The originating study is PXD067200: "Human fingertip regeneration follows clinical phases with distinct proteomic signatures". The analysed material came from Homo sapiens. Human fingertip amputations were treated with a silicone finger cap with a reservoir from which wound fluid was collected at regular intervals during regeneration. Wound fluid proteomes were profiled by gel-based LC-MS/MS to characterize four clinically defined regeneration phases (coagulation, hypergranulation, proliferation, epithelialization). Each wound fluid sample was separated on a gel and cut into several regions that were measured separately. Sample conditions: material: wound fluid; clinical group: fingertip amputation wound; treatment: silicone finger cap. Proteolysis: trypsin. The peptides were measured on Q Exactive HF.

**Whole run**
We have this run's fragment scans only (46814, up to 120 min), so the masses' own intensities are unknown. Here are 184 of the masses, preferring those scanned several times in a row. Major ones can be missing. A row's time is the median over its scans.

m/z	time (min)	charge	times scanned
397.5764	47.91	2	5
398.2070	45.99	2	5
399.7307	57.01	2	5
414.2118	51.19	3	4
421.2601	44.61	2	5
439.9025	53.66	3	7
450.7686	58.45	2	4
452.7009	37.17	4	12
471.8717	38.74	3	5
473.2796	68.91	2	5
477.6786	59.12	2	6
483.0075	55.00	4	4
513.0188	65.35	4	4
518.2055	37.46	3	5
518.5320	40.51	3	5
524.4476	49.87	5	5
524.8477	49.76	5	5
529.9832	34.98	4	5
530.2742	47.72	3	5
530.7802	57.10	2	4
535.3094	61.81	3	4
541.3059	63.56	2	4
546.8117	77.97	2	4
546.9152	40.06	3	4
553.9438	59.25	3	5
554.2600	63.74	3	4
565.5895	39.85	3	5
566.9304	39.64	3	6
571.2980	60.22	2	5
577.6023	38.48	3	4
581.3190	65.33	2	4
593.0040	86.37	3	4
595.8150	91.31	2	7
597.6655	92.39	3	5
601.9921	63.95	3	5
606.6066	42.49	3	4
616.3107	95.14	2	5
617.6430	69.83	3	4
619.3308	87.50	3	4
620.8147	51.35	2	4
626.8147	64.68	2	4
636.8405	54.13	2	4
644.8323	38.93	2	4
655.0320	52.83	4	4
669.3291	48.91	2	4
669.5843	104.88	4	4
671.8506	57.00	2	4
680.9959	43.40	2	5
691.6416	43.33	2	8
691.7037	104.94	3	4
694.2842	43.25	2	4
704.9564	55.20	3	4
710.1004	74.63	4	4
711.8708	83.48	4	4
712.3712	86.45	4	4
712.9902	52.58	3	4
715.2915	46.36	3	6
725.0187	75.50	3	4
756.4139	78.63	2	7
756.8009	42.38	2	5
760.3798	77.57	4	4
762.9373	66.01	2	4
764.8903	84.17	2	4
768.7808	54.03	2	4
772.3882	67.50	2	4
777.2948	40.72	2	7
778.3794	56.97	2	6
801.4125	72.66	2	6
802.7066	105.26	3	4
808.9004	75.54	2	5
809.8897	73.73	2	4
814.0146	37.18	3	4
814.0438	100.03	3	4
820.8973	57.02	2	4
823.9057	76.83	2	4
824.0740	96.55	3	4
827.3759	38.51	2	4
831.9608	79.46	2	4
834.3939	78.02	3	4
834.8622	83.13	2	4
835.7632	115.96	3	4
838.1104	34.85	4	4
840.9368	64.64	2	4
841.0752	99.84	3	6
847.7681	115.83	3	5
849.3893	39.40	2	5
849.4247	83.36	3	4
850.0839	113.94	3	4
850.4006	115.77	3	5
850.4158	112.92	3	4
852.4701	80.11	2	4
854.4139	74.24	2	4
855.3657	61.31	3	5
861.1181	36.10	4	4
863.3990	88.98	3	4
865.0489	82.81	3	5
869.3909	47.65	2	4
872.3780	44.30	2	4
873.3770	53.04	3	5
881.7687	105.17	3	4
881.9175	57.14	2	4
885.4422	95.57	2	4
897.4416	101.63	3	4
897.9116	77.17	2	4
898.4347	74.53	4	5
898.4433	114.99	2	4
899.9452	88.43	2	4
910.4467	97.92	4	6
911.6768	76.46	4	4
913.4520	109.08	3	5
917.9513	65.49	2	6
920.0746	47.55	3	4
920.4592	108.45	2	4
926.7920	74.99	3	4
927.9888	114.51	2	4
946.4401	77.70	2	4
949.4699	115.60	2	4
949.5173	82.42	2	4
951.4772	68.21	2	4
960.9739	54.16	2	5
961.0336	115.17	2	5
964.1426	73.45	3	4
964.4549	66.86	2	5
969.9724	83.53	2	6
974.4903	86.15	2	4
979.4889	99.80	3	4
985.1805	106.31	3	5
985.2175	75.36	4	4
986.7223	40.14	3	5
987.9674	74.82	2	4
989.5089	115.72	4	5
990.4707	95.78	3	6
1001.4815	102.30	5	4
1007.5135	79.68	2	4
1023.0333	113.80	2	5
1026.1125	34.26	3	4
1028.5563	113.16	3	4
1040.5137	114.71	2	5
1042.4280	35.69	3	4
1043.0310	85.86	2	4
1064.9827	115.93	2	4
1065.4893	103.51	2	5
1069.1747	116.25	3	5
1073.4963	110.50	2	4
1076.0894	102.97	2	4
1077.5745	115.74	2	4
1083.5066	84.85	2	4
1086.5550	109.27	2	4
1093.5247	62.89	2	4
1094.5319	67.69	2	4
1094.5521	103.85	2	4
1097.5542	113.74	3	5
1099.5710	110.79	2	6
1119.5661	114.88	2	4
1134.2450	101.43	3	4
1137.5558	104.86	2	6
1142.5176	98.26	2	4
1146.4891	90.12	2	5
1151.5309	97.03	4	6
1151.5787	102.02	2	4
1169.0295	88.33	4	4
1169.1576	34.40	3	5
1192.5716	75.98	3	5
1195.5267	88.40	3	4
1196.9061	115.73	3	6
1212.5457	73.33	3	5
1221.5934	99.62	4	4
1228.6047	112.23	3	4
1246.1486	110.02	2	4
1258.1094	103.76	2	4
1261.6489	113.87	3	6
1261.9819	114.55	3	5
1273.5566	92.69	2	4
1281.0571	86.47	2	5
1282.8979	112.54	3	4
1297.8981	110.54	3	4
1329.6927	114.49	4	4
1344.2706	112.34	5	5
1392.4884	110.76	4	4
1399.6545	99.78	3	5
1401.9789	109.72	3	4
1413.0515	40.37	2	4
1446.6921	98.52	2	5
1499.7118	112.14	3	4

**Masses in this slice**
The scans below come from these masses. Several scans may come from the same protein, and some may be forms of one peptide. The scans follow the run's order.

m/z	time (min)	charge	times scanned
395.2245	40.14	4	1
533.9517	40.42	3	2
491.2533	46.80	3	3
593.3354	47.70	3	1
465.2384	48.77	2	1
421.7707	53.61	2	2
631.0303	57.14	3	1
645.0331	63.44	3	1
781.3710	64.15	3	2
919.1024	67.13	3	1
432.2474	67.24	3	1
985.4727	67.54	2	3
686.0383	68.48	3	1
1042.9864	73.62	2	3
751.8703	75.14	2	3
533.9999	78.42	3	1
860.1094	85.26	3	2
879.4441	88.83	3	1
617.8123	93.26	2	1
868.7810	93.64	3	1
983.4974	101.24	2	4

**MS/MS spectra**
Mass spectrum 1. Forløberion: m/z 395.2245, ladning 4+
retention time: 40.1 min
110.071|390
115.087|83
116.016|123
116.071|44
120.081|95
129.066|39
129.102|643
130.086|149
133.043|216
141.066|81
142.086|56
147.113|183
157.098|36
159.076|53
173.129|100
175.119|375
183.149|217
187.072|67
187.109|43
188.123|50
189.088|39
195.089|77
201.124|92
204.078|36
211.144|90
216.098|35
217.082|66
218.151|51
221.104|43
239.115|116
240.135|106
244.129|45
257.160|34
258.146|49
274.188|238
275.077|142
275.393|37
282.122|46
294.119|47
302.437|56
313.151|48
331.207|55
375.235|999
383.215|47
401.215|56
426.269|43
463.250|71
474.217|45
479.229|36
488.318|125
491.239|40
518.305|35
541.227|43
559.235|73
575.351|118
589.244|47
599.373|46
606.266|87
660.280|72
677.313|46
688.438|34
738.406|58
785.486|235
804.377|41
Best match: NTHPSQKPLSITVR
P(correct): 99%
From: Complement C3 (C3, P01024)
Matched peaks: 375.235 = y3, 110.071 = imm H, 175.119 = y1, 274.188 = y2, 785.486 = y7, 488.318 = y4, 575.351 = y5, 188.123 = y3^2, 313.151 = internal PSQ, 426.269 = internal KPLS, 216.098 = b2, 257.160 = y2-NH3, 688.438 = y6

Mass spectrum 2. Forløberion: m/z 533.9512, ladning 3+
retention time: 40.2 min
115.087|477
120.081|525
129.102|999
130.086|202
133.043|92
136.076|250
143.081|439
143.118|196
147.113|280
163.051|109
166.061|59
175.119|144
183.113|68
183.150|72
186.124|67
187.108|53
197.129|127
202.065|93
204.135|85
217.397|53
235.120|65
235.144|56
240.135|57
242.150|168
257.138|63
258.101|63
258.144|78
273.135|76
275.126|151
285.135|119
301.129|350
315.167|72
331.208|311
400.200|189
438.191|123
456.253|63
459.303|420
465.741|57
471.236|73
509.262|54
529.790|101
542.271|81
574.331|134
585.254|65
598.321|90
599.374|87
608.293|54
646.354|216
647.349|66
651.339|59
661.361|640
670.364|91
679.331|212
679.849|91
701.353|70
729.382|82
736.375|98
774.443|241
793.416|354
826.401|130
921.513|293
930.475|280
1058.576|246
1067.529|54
Best match: AAVYHHFISDGVRK
P(correct): 99%
From: Complement C3 (C3, P01024)
Matched peaks: 129.102 = y1-H2O, 661.361 = y6, 120.081 = imm F, 115.087 = a2, 143.081 = b2, 459.303 = y4, 301.129 = internal YH, 921.513 = y8, 147.113 = y1, 136.076 = imm Y, 1058.576 = y9, 774.443 = y7, 679.331 = b6, 130.086 = y1-NH3, 400.200 = internal VYH, 242.150 = b3, 275.126 = internal HH, 574.331 = y5, 826.401 = b7, 438.191 = internal YHH, 285.135 = internal HF, 529.790 = y9^2, 679.849 = y11^2, 598.321 = y10^2, 729.382 = y12^2, 542.271 = b5, 273.135 = internal YH-CO, 471.236 = internal AVYH, 585.254 = internal YHHF, 257.138 = internal HF-CO, 651.339 = a6

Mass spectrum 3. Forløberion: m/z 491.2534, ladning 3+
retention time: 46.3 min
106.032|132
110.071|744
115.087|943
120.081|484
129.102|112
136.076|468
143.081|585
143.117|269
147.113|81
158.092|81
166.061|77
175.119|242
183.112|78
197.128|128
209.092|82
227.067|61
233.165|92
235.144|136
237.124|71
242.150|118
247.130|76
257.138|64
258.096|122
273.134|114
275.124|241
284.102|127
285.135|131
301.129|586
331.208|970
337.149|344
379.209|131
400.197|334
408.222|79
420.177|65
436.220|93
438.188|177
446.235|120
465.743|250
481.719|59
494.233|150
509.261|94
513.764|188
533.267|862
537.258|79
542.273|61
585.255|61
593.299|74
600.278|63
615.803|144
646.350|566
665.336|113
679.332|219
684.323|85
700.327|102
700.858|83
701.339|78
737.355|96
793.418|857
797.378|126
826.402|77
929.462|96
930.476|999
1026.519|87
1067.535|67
Against scan 2, this peptide measures about 128.09 Da lighter. The peaks in common include that scan's b2, b3, b5, b6 and b7. Moved by the same mass: that scan's y4 to 331.208 (y3 here), y5 to 446.235 (y4 here), y6 to 533.267 (y5 here), y7 to 646.350 (y6 here), y8 to 793.418 (y7 here).
Best match: AAVYHHFISDGVR
P(correct): 99%
From: Complement C3 (C3, P01024)
Matched peaks: 930.476 = y8, 331.208 = y3, 115.087 = a2, 533.267 = y5, 793.418 = y7, 110.071 = imm H, 301.129 = internal YH, 143.081 = b2, 646.350 = y6, 120.081 = imm F, 136.076 = imm Y, 400.197 = internal VYH, 465.743 = y8^2, 175.119 = y1, 275.124 = internal HH, 679.332 = b6, 513.764 = b9^2, 438.188 = internal YHH, 615.803 = y10^2, 285.135 = internal HF, 446.235 = y4, 242.150 = b3, 273.134 = internal YH-CO, 665.336 = y11^2, 1026.519 = b9, 700.858 = y12^2, 158.092 = y1-NH3, 537.258 = internal VYHH, 826.402 = b7, 247.130 = internal HH-CO, 1067.535 = y9, 257.138 = internal HF-CO, 585.255 = internal YHHF, 542.273 = b5
Further peaks fit a co-eluting peptide: QDGSVDFGR/2 at m/z 490.73, with 379.209 = y3, 494.233 = y4, 593.299 = y5, 737.355 = y7

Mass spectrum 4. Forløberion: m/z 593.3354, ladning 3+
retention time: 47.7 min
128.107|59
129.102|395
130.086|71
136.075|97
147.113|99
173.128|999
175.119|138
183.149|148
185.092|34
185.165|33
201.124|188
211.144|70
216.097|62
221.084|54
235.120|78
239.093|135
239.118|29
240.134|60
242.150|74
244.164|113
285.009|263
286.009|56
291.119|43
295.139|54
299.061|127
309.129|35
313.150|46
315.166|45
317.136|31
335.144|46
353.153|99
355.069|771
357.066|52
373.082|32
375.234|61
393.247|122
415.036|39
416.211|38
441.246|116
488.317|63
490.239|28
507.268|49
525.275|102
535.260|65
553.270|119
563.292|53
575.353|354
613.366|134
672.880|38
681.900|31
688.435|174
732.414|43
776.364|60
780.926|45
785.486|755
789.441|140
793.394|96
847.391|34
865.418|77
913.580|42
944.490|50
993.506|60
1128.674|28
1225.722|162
Relative to scan 1, the neutral mass is about 200.12 Da heavier. The peaks in common include scan 1's y1, y3, y4, y5, y6 and y7. Shifted by that mass: that scan's b2 to 416.211 (b4 here).
Best match: SINTHPSQKPLSITVR
P(correct): 99%
From: Complement C3 (C3, P01024)
Matched peaks: 173.128 = a2, 785.486 = y7, 575.353 = y5, 201.124 = b2, 688.435 = y6, 1225.722 = y11, 183.149 = internal PL-CO, 789.441 = y14^2, 175.119 = y1, 613.366 = y11^2, 393.247 = y7^2, 553.270 = b5, 441.246 = internal PSQK, 525.275 = a5, 235.120 = internal HP, 865.418 = b8, 211.144 = internal PL, 535.260 = b5-H2O, 488.317 = y4, 216.097 = internal NT, 375.234 = y3, 993.506 = b9, 295.139 = internal PSQ-H2O, 313.150 = internal PSQ, 315.166 = b3, 780.926 = y14-NH3^2, 732.414 = y13^2, 913.580 = y8, 416.211 = b4, 672.880 = y12-H2O^2, 185.092 = internal PS, 681.900 = y12^2, 1128.674 = y10

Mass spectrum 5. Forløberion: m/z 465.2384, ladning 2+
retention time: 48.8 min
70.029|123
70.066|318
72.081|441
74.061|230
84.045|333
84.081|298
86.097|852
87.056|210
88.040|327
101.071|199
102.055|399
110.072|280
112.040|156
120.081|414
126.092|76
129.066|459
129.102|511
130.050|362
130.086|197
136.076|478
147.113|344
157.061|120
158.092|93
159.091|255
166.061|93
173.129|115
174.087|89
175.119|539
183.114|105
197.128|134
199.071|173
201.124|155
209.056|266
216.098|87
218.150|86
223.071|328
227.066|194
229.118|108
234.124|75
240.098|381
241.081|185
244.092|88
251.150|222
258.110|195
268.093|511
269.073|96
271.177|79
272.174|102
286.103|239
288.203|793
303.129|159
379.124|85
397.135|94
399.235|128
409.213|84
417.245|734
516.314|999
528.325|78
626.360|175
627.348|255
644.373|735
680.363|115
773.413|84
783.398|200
Best match: [Acetyl]-NEQVEIR
P(correct): 85%
From: Complement C3 (C3, P01024)
Matched peaks: 516.314 = y4, 86.097 = imm L/I, 288.203 = y2, 644.373 = y5, 417.245 = y3, 175.119 = y1, 268.093 = b2-H2O, 129.066 = a1, 72.081 = imm V, 102.055 = imm E, 84.045 = imm E-H2O, 627.348 = y5-NH3, 286.103 = b2, 87.056 = imm N, 101.071 = imm Q, 258.110 = a2, 626.360 = y5-H2O, 201.124 = internal VE-CO, 399.235 = y3-H2O, 157.061 = b1, 229.118 = internal VE, 397.135 = b3-NH3, 158.092 = y1-NH3, 773.413 = y6, 271.177 = y2-NH3

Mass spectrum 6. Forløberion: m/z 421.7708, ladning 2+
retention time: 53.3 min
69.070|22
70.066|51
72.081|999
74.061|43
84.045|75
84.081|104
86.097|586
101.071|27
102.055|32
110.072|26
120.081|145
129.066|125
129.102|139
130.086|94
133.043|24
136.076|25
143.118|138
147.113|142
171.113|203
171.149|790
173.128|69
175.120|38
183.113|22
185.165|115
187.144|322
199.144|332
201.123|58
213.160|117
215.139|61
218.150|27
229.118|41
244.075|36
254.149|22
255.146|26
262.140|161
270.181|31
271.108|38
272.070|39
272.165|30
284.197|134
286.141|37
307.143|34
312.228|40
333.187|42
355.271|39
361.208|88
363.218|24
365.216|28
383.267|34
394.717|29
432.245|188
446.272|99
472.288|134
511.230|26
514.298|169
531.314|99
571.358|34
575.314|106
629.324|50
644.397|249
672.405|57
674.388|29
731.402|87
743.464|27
Best match: VVLVAVDK
P(correct): 99%
From: Complement C3 (C3, P01024)
Matched peaks: 72.081 = imm V, 171.149 = a2, 86.097 = imm L/I, 199.144 = b2, 644.397 = y6, 432.245 = y4, 262.140 = y2, 147.113 = y1, 129.102 = y1-H2O, 284.197 = internal LVA, 213.160 = internal VL, 185.165 = internal VL-CO, 84.081 = imm K-NH3, 531.314 = y5, 130.086 = y1-NH3, 361.208 = y3, 312.228 = b3, 286.141 = internal AVD, 383.267 = internal VLVA, 743.464 = y7
Further peaks fit a co-eluting peptide: IGVELTGR/2 at m/z 422.75, with 171.113 = b2, 175.120 = y1, 270.181 = b3, 333.187 = y3, 446.272 = y4, 575.314 = y5, 731.402 = y7

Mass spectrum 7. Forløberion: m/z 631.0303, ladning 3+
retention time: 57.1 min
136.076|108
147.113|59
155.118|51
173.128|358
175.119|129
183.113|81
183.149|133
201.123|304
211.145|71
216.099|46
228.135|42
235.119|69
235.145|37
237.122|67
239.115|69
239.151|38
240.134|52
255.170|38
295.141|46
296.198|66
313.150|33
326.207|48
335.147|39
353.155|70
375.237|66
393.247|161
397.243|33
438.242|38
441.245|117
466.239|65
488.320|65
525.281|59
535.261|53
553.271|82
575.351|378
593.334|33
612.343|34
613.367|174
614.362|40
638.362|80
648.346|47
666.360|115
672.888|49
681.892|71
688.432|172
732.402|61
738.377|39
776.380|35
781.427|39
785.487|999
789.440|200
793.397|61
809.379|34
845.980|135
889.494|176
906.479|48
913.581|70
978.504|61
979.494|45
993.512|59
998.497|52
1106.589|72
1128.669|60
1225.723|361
Relative to scan 4, the neutral mass is about 113.08 Da heavier. Recurring here: that scan's y7, y7^2, y8, y10, y11, y11^2, y12^2 and y14^2. Shifted by that mass: scan 4's b5 to 666.360 (b6 here), b8 to 978.504 (b9 here), b9 to 1106.589 (b10 here).
Best match: LSINTHPSQKPLSITVR
P(correct): 99%
From: Complement C3 (C3, P01024)
Matched peaks: 785.487 = y7, 575.351 = y5, 1225.723 = y11, 173.128 = a2, 201.123 = b2, 789.440 = y14^2, 889.494 = y16^2, 613.367 = y11^2, 688.432 = y6, 393.247 = y7^2, 845.980 = y15^2, 183.149 = internal PL-CO, 175.119 = y1, 441.245 = internal PSQK, 666.360 = b6, 183.113 = b2-H2O, 638.362 = a6, 1106.589 = b10, 211.145 = internal PL, 681.892 = y12^2, 353.155 = internal NTH, 913.581 = y8, 235.119 = internal HP, 239.115 = internal TH, 296.198 = b3-H2O, 375.237 = y3, 488.320 = y4, 466.239 = internal INTH, 978.504 = b9, 1128.669 = y10, 672.888 = y12-H2O^2, 648.346 = b6-H2O, 295.141 = internal PSQ-H2O, 216.099 = internal NT, 228.135 = internal IN, 335.147 = internal NTH-H2O, 593.334 = y16^3, 313.150 = internal PSQ

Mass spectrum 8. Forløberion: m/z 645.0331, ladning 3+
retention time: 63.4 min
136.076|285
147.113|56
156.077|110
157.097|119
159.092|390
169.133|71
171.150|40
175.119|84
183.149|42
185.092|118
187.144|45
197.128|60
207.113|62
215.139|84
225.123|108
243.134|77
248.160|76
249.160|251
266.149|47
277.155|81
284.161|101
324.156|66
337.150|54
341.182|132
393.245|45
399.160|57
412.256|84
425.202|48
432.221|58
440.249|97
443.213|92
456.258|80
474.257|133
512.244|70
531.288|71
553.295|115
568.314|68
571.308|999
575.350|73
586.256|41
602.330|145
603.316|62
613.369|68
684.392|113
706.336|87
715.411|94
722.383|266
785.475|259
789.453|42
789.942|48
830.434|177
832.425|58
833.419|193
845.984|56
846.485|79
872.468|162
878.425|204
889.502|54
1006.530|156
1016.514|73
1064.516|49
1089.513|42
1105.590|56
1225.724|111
Compared with scan 7, this peptide measures about 42.01 Da heavier. Recurring here: that scan's y1, y5, y7^2, y11, y11^2, y15^2 and y16^2. Moved by the same mass: scan 7's b2 to 243.134.
Best match: [Acetyl]-LSINTHPSQKPLSITVR
P(correct): 85%
From: Complement C3 (C3, P01024)
Matched peaks: 571.308 = b5, 553.295 = b5-H2O, 1225.724 = y11, 225.123 = b2-H2O, 215.139 = a2, 175.119 = y1, 846.485 = y15^2 M+1, 243.134 = b2, 575.350 = y5, 613.369 = y11^2, 845.984 = y15^2, 889.502 = y16^2, 393.245 = y7^2

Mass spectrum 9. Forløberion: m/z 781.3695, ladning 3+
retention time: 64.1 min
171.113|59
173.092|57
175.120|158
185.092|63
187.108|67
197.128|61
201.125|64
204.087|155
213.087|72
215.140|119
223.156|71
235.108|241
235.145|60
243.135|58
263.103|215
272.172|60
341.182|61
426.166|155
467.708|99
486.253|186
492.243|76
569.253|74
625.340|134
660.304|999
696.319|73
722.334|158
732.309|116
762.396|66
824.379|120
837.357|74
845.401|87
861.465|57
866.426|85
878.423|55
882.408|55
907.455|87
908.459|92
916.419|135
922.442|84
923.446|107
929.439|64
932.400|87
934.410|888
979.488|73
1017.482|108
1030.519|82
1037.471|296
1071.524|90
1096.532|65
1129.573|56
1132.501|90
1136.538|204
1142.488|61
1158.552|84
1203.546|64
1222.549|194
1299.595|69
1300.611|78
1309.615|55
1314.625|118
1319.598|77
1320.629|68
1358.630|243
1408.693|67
Best match: KEDIPPADLSDQVPDTESETR
P(correct): 90%
From: Complement C3 (C3, P01024)
Matched peaks: 934.410 = y8, 486.253 = b4, 175.120 = y1, 722.334 = y6, 467.708 = y8^2, 866.426 = b8, 492.243 = y4, 837.357 = y7, 1408.693 = b13, 1309.615 = b12

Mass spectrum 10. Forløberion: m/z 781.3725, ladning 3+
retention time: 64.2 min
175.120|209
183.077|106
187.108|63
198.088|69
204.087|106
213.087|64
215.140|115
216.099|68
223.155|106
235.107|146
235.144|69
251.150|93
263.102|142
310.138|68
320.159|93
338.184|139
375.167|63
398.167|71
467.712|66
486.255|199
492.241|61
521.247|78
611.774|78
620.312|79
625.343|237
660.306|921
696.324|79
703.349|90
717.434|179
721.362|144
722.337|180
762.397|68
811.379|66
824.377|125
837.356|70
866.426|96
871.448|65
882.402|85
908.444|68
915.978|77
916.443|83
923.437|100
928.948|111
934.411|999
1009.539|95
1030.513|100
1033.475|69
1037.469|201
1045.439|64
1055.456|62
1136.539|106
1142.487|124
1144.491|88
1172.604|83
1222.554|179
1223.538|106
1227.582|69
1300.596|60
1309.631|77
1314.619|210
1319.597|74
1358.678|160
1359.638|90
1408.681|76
Same precursor as scan 9 and at about the same time. Recurring here: scan 9's b12, b13, y1, y4, y6, y7, y8 and y8^2.
Best match: KEDIPPADLSDQVPDTESETR
P(correct): 90%
From: Complement C3 (C3, P01024)
Matched peaks: 934.411 = y8, 175.120 = y1, 486.255 = b4, 722.337 = y6, 866.426 = b8, 1144.491 = y10-NH3, 696.324 = b13-NH3^2, 1309.631 = b12, 1408.681 = b13, 837.356 = y7, 1033.475 = y9, 467.712 = y8^2, 492.241 = y4

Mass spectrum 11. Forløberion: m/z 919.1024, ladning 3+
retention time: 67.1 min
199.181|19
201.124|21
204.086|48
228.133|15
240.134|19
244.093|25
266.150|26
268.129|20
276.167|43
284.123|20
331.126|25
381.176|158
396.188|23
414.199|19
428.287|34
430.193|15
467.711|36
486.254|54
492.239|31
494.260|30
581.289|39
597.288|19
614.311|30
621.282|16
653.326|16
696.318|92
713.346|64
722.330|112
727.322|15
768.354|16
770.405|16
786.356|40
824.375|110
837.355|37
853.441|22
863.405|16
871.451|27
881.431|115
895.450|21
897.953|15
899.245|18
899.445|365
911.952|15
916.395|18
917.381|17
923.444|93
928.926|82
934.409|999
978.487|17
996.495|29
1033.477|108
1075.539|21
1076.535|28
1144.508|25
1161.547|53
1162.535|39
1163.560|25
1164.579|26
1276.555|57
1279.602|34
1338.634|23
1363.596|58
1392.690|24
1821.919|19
Relative to scan 10, this peptide measures about 413.19 Da heavier. The peaks in common include that scan's y4, y6, y7, y8, y8^2 and y9. Shifted by that mass: that scan's b4 to 899.445 (b8 here), b8 to 1279.602 (b12 here).
Best match: EGVQKEDIPPADLSDQVPDTESETR
P(correct): 99%
From: Complement C3 (C3, P01024)
Matched peaks: 934.409 = y8, 899.445 = b8, 381.176 = internal PPAD, 881.431 = b8-H2O, 722.330 = y6, 1033.477 = y9, 928.926 = y17^2, 1363.596 = y12, 1276.555 = y11, 486.254 = internal KEDI, 1161.547 = y10, 276.167 = y2, 786.356 = b7, 1162.535 = y21-H2O^2, 581.289 = internal PPADLS, 837.355 = y7, 467.711 = y8^2, 1279.602 = b12, 492.239 = y4, 494.260 = internal PPADL, 996.495 = b9, 1076.535 = b10-NH3, 871.451 = a8, 266.150 = internal PPA, 1164.579 = b11, 244.093 = internal DQ, 1144.508 = y10-NH3, 331.126 = internal SDQ, 1392.690 = b13, 396.188 = b4-H2O, 201.124 = internal LS, 1075.539 = b10-H2O, 284.123 = internal PAD, 268.129 = b3-H2O, 414.199 = b4, 916.395 = y8-H2O, 917.381 = y8-NH3, 978.487 = b9-H2O, 768.354 = b7-H2O, 621.282 = y5, 653.326 = b6-H2O, 228.133 = internal VQ, 430.193 = internal SDQV

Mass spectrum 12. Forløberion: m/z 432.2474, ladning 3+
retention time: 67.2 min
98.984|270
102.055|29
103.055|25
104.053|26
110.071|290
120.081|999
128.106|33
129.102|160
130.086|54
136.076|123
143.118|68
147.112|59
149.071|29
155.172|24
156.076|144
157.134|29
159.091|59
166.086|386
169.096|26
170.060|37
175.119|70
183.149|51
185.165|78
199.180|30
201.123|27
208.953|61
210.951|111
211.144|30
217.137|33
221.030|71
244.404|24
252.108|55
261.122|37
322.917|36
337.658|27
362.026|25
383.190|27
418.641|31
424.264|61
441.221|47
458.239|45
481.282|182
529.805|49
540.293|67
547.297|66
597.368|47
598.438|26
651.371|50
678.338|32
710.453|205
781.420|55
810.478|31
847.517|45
Best match: VRVELLHNPAF
P(correct): 99%
From: Complement C3 (C3, P01024)
Matched peaks: 120.081 = b2-NH3^2, 166.086 = y1, 110.071 = imm H, 710.453 = b6, 481.282 = b8^2, 424.264 = b7^2, 252.108 = internal HN, 529.805 = b9^2, 597.368 = b5, 847.517 = b7, 102.055 = imm E, 169.096 = internal PA

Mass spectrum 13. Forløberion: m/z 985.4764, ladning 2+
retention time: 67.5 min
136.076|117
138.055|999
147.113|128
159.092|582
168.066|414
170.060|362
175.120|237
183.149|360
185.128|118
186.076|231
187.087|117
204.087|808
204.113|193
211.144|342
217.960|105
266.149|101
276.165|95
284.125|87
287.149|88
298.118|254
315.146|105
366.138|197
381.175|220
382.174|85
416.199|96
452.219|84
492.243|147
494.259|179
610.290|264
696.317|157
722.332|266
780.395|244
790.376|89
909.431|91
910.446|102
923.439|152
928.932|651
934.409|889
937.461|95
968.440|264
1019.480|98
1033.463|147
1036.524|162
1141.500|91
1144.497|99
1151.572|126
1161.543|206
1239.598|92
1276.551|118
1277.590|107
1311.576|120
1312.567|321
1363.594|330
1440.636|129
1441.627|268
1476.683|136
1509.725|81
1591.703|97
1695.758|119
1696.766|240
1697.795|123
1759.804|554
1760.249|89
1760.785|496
Relative to scan 9, this peptide measures about 372.15 Da lighter. Shared peaks include scan 9's y1, y4, y6 and y8. Moved by the same mass: that scan's b12 to 937.461 (b9 here), b13 to 1036.524 (b10 here).
Best match: IPPADLSDQVPDTESETR
P(correct): 99%
From: Complement C3 (C3, P01024)
Matched peaks: 934.409 = y8, 928.932 = y17^2, 1759.804 = y16, 183.149 = a2, 211.144 = b2, 1363.594 = y12, 722.332 = y6, 175.120 = y1, 381.175 = internal PPAD, 1161.543 = y10, 494.259 = b5, 1036.524 = b10, 492.243 = y4, 1033.463 = y9, 1476.683 = y13, 1276.551 = y11, 266.149 = internal PPA, 1144.497 = y10-NH3, 1591.703 = y14, 276.165 = y2, 937.461 = b9, 284.125 = internal PAD

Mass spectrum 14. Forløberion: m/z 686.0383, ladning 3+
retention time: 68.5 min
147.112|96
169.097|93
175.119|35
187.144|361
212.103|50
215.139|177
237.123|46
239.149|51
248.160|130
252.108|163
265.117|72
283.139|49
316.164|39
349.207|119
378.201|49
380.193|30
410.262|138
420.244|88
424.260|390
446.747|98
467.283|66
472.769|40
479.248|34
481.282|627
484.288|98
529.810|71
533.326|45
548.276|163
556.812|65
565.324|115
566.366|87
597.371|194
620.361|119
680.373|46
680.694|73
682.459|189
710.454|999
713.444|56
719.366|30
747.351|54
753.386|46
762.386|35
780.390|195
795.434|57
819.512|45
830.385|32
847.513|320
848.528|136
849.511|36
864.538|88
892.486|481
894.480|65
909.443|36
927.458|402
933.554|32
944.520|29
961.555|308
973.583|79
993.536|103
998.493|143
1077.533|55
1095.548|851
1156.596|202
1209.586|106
Against scan 12, the neutral mass is about 761.37 Da heavier. Shared peaks include scan 12's b5, b6, b7, b7^2, b8^2 and b9^2. Shifted by that mass: that scan's y1 to 927.458 (y8 here).
Best match: VRVELLHNPAFC[Carbamidomethyl]SLATTK
P(correct): 99%
From: Complement C3 (C3, P01024)
Matched peaks: 710.454 = b6, 1095.548 = y10, 481.282 = b8^2, 927.458 = y8, 424.260 = b7^2, 847.513 = b7, 961.555 = b8, 780.390 = y7, 597.371 = b5, 682.459 = a6, 252.108 = internal HN, 548.276 = y10^2, 998.493 = y9, 248.160 = y2, 349.207 = y3, 620.361 = y6, 565.324 = b10^2, 1209.586 = y11, 484.288 = b4, 147.112 = y1, 169.097 = internal PA, 420.244 = y4, 529.810 = b9^2, 556.812 = b10-NH3^2, 1077.533 = y10-H2O, 239.149 = b2-NH3, 212.103 = internal NP, 283.139 = internal NPA, 753.386 = b13-H2O^2, 819.512 = a7, 533.326 = y5, 472.769 = b8-NH3^2, 316.164 = internal PAF, 909.443 = y8-H2O, 762.386 = b13^2, 933.554 = a8, 944.520 = b8-NH3
Further peaks fit a co-eluting peptide: TIYTPGSTVLYR/2 at m/z 685.87, with 175.119 = y1, 215.139 = b2, 378.201 = b3, 479.248 = b4, 795.434 = y7, 892.486 = y8, 993.536 = y9, 1156.596 = y10

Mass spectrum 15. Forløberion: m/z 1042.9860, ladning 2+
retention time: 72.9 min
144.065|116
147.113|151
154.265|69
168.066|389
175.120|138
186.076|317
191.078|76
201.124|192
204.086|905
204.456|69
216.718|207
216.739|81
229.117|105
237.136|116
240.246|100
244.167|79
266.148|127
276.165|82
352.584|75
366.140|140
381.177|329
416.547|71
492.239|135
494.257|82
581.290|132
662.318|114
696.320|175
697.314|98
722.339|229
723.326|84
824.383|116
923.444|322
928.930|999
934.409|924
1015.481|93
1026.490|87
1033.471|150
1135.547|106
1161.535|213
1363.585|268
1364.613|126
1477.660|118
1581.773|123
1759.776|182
Compared with scan 13, the neutral mass is about 115.02 Da heavier. The peaks in common include scan 13's y4, y6, y8, y9, y10, y12, y16 and y17^2.
Best match: DIPPADLSDQVPDTESETR
P(correct): 99%
From: Complement C3 (C3, P01024)
Matched peaks: 928.930 = y17^2, 934.409 = y8, 381.177 = internal PPAD, 1363.585 = y12, 722.339 = y6, 1161.535 = y10, 201.124 = a2, 1759.776 = y16, 1033.471 = y9, 175.120 = y1, 492.239 = y4, 581.290 = internal PPADLS, 266.148 = internal PPA, 229.117 = b2, 1015.481 = y9-H2O, 494.257 = b5, 276.165 = y2

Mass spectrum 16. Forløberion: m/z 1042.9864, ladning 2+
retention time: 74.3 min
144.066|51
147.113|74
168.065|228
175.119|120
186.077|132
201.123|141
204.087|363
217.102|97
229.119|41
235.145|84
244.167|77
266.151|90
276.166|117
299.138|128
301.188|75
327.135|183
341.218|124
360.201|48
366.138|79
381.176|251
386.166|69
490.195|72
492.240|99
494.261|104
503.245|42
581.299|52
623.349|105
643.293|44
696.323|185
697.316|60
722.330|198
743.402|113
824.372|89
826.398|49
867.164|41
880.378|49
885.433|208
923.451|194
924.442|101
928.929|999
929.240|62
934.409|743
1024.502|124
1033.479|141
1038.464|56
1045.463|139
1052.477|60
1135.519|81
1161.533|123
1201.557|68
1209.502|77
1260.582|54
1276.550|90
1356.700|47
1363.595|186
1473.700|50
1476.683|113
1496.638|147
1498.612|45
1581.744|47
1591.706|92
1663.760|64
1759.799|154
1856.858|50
The same precursor as scan 15. Shared peaks include scan 15's y4, y6, y8, y9, y10, y12, y16 and y17^2.
Best match: DIPPADLSDQVPDTESETR
P(correct): 99%
From: Complement C3 (C3, P01024)
Matched peaks: 928.929 = y17^2, 934.409 = y8, 381.176 = internal PPAD, 722.330 = y6, 1363.595 = y12, 1759.799 = y16, 1033.479 = y9, 201.123 = a2, 1161.533 = y10, 175.119 = y1, 276.166 = y2, 1476.683 = y13, 494.261 = b5, 492.240 = y4, 1591.706 = y14, 1276.550 = y11, 266.151 = internal PPA, 1052.477 = b10, 1856.858 = y17, 229.119 = b2

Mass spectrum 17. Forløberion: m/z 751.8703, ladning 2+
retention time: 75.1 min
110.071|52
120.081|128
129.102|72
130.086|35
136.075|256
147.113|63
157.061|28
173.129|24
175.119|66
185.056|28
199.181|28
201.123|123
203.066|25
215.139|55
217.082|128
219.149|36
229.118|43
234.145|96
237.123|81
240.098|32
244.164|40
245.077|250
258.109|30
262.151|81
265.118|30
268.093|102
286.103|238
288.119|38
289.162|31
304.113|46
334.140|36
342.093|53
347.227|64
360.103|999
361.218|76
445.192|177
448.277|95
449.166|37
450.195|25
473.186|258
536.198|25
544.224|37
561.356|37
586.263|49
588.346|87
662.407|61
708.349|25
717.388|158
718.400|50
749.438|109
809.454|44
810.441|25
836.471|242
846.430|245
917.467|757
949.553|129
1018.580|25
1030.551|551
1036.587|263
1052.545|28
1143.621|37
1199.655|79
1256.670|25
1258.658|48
Best match: DEDIIAEENIVSR
P(correct): 99%
From: Complement C3 (C3, P01024)
Matched peaks: 360.103 = b3, 917.467 = y8, 1030.551 = y9, 473.186 = b4, 245.077 = b2, 846.430 = y7, 445.192 = a4, 717.388 = y6, 217.082 = a2, 201.123 = internal DI-CO, 588.346 = y5, 262.151 = y2, 361.218 = y3, 175.119 = y1, 342.093 = b3-H2O, 1258.658 = y11, 229.118 = internal DI

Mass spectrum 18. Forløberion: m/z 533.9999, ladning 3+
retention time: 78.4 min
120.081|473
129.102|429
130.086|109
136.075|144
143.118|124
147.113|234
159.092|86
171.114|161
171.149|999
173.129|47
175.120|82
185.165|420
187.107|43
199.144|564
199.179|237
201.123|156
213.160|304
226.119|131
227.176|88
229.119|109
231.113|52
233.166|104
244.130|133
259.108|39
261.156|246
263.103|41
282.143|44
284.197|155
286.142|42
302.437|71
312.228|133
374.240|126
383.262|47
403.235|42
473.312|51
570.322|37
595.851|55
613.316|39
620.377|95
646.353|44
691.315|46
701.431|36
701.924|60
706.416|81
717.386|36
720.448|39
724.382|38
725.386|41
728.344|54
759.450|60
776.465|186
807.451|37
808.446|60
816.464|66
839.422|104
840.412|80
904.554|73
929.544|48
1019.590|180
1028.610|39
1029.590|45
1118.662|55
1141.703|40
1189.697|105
Against scan 6, the neutral mass is about 757.45 Da heavier. The peaks in common include that scan's b2, b3 and y1. Moved by the same mass: scan 6's y2 to 1019.590 (y9 here), y3 to 1118.662 (y10 here), y4 to 1189.697 (y11 here).
Best match: VVLVAVDKGVFVLNK
P(correct): 99%
From: Complement C3 (C3, P01024)
Matched peaks: 171.149 = a2, 199.144 = b2, 120.081 = imm F, 129.102 = y1-H2O, 185.165 = internal VL-CO, 213.160 = internal VL, 261.156 = y2, 147.113 = y1, 776.465 = y7, 1019.590 = y9, 171.114 = internal VA, 284.197 = internal LVA, 244.130 = y2-NH3, 312.228 = b3, 374.240 = y3, 143.118 = internal VA-CO, 130.086 = y1-NH3, 1189.697 = y11, 620.377 = y5, 904.554 = y8, 759.450 = y7-NH3, 1118.662 = y10, 473.312 = y4, 383.262 = internal VLVA, 403.235 = internal GVFV, 286.142 = internal AVD, 701.431 = y13^2

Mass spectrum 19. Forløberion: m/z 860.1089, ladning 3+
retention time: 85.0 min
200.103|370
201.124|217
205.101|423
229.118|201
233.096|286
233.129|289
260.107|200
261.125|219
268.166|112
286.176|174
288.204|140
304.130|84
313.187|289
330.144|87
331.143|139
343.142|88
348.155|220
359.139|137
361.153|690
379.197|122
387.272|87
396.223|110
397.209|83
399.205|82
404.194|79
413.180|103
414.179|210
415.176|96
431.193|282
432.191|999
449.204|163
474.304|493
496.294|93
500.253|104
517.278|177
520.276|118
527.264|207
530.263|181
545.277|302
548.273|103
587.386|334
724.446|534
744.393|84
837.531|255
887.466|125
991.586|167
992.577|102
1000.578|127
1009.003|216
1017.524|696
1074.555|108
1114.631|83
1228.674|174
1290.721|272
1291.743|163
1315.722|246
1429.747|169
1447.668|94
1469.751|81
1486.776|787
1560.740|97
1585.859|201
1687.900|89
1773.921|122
Best match: TMQALPYSTVGNSNNYLHLSVLR
P(correct): 99%
From: Complement C3 (C3, P01024)
Matched peaks: 432.191 = b4, 1486.776 = y13, 1017.524 = y18^2, 361.153 = b3, 724.446 = y6, 474.304 = y4, 205.101 = a2, 200.103 = internal QA, 587.386 = y5, 545.277 = b5, 313.187 = internal QAL, 233.129 = internal PY-CO, 233.096 = b2, 837.531 = y7, 1315.722 = y11, 348.155 = internal PYS, 261.125 = internal PY, 201.124 = internal TV, 1009.003 = y18-NH3^2, 414.179 = b4-H2O, 527.264 = b5-H2O, 1585.859 = y14, 260.107 = internal MQ, 517.278 = a5, 1228.674 = y10, 1429.747 = y12, 449.204 = internal PYST, 288.204 = y2, 331.143 = internal MQA, 887.466 = y16^2, 1773.921 = y16, 548.273 = internal PYSTV, 1447.668 = b14-NH3, 343.142 = b3-H2O, 387.272 = y3, 330.144 = internal PYS-H2O, 1114.631 = y9, 1469.751 = y13-NH3, 404.194 = a4

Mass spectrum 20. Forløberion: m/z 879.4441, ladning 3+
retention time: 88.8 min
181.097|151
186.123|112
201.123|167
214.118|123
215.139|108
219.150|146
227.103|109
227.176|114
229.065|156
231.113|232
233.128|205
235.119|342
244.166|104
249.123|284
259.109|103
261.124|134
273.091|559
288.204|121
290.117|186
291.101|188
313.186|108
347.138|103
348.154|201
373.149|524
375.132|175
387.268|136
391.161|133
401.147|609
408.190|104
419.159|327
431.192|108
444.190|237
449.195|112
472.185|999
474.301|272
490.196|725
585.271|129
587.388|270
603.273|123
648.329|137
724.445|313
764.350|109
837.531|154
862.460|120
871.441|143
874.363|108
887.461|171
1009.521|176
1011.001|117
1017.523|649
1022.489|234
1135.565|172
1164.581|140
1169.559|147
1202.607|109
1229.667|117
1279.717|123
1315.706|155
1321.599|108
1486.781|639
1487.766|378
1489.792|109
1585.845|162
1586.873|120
Against scan 19, the neutral mass is about 58.01 Da heavier. Recurring here: that scan's y5, y6, y7, y11, y13, y14, y16^2 and y18^2. Moved by the same mass: scan 19's b2 to 291.101, b3 to 419.159, b4 to 490.196, b5 to 603.273.
Best match: [Acetyl]-TM[Oxidation]QALPYSTVGNSNNYLHLSVLR
P(correct): 85%
From: Complement C3 (C3, P01024)
Matched peaks: 472.185 = b4-H2O, 490.196 = b4, 1017.523 = y18^2, 1486.781 = y13, 401.147 = b3-H2O, 273.091 = b2-H2O, 373.149 = internal GNSN, 419.159 = b3, 724.445 = y6, 474.301 = y4, 587.388 = y5, 233.128 = internal PY-CO, 348.154 = internal PYS, 291.101 = b2, 887.461 = y16^2, 201.123 = internal TV, 1585.845 = y14, 1315.706 = y11, 837.531 = y7, 387.268 = y3, 261.124 = internal PY, 391.161 = a3, 585.271 = b5-H2O, 603.273 = b5, 288.204 = y2, 227.103 = b2-CH4SO, 313.186 = internal QAL, 1321.599 = b12, 347.138 = internal M[Oxidation]QA

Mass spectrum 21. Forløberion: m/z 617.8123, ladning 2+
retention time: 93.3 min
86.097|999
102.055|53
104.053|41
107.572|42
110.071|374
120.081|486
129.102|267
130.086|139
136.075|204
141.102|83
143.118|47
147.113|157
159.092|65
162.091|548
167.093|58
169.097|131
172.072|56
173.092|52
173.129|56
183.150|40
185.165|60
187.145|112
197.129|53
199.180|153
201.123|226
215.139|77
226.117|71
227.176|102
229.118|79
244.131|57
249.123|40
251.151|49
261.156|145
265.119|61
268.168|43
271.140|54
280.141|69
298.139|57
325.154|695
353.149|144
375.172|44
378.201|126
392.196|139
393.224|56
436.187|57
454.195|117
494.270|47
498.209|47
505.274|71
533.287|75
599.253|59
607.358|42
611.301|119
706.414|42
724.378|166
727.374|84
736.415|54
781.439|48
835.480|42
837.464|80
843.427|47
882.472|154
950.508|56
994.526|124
Best match: [Delta:H(2)C(2)]-YYTYLIMNK
P(correct): 85%
From: Complement C3 (C3, P01024)
Matched peaks: 86.097 = imm L/I, 325.154 = a2, 162.091 = a1, 129.102 = y1-H2O, 136.075 = imm Y, 147.113 = y1, 882.472 = y7, 199.180 = internal LI-CO, 261.156 = y2, 353.149 = b2, 130.086 = y1-NH3, 392.196 = y3, 378.201 = internal TYL, 454.195 = b3, 227.176 = internal LI, 505.274 = y4, 265.119 = internal YT, 599.253 = b4-H2O, 436.187 = b3-H2O, 244.131 = y2-NH3, 781.439 = y6, 843.427 = b6, 375.172 = y3-NH3, 104.053 = imm M

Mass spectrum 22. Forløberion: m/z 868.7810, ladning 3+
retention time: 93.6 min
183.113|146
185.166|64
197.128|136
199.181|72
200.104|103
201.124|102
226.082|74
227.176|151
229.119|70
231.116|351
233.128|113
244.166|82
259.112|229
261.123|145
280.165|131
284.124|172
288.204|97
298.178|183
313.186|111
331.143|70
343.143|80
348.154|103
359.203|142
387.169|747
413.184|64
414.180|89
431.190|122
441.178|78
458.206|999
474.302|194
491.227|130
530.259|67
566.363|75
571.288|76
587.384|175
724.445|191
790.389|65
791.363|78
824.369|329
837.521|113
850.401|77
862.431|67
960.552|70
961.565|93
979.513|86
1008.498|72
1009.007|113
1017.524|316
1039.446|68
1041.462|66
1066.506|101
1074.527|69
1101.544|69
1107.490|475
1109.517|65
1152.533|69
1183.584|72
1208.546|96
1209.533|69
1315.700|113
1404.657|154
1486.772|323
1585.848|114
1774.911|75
Compared with scan 19, the neutral mass is about 26.02 Da heavier. Shared peaks include scan 19's y4, y5, y6, y7, y11, y13, y14 and y18^2. Shifted by that mass: that scan's b2 to 259.112, b3 to 387.169, b4 to 458.206, b5 to 571.288.
Best match: [Delta:H(2)C(2)]-TMQALPYSTVGNSNNYLHLSVLR
P(correct): 85%
From: Complement C3 (C3, P01024)
Matched peaks: 458.206 = b4, 387.169 = b3, 231.116 = a2, 1486.772 = y13, 1017.524 = y18^2, 259.112 = b2, 474.302 = y4, 724.445 = y6, 587.384 = y5, 183.113 = internal TV-H2O, 261.123 = internal PY, 1585.848 = y14, 1009.007 = y18-NH3^2, 1315.700 = y11, 233.128 = internal PY-CO, 837.521 = y7, 313.186 = internal QAL, 348.154 = internal PYS, 200.104 = internal QA, 201.124 = internal TV, 288.204 = y2, 441.178 = b4-NH3, 571.288 = b5, 331.143 = internal MQA, 1101.544 = b10-NH3, 1109.517 = b20^2

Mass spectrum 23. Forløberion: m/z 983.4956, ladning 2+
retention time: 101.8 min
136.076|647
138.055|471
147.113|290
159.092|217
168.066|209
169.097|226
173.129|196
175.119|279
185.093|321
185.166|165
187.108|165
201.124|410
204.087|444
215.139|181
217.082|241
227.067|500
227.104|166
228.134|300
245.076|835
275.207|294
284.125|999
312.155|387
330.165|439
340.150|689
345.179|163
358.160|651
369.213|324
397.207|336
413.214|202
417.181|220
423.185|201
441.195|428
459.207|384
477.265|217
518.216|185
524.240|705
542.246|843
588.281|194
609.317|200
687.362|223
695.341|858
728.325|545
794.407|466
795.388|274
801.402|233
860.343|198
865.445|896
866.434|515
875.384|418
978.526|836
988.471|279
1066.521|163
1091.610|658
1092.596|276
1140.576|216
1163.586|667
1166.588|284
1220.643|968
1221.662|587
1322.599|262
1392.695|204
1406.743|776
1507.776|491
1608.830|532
Best match: [Acetyl]-DSITTWEILAVSMSDKK
P(correct): 90%
From: Complement C3 (C3, P01024)
Matched peaks: 1220.643 = y11, 865.445 = y8, 695.341 = y6, 542.246 = b5-H2O, 978.526 = y9, 245.076 = b2, 1406.743 = y12, 340.150 = b3-H2O, 1091.610 = y10, 358.160 = b3, 728.325 = b6-H2O, 1608.830 = y14, 227.067 = b2-H2O, 1507.776 = y13, 794.407 = y7, 330.165 = a3, 441.195 = b4-H2O, 875.384 = b7, 201.124 = internal SI, 459.207 = b4, 275.207 = y2, 147.113 = y1, 988.471 = b8, 217.082 = a2, 169.097 = internal VS-H2O, 159.092 = imm W, 477.265 = y4, 173.129 = internal SI-CO, 215.139 = internal IT, 187.108 = internal VS

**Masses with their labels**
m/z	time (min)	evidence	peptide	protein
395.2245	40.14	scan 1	NTHPSQKPLSITVR	C3
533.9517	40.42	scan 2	AAVYHHFISDGVRK	C3
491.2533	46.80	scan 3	AAVYHHFISDGVR	C3
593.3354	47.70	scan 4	SINTHPSQKPLSITVR	C3
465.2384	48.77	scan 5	[Acetyl]-NEQVEIR	C3
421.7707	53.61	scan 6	VVLVAVDK	C3
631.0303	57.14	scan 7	LSINTHPSQKPLSITVR	C3
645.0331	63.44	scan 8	[Acetyl]-LSINTHPSQKPLSITVR	C3
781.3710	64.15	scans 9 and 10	KEDIPPADLSDQVPDTESETR	C3
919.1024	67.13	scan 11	EGVQKEDIPPADLSDQVPDTESETR	C3
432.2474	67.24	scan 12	VRVELLHNPAF	C3
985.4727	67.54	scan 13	IPPADLSDQVPDTESETR	C3
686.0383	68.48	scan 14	VRVELLHNPAFC[Carbamidomethyl]SLATTK	C3
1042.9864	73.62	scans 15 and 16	DIPPADLSDQVPDTESETR	C3
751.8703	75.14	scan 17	DEDIIAEENIVSR	C3
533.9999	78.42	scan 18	VVLVAVDKGVFVLNK	C3
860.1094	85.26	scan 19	TMQALPYSTVGNSNNYLHLSVLR	C3
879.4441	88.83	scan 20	[Acetyl]-TM[Oxidation]QALPYSTVGNSNNYLHLSVLR	C3
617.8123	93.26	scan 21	[Delta:H(2)C(2)]-YYTYLIMNK	C3
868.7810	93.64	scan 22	[Delta:H(2)C(2)]-TMQALPYSTVGNSNNYLHLSVLR	C3
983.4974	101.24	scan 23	[Acetyl]-DSITTWEILAVSMSDKK	C3

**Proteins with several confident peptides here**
- Scans 1, 2, 3, 4, 5, 6, 7, 8, 9, 10, 11, 12, 13, 14, 15, 16, 17, 18, 19, 20, 21, 22 and 23: 18 peptides of Complement C3 (C3, P01024). These scans cover residues 409-425, 440-462, 489-497, 593-607, 752-764, 797-813, 842-848, 862-879, 914-927 and 955-979 of its 1663 residues.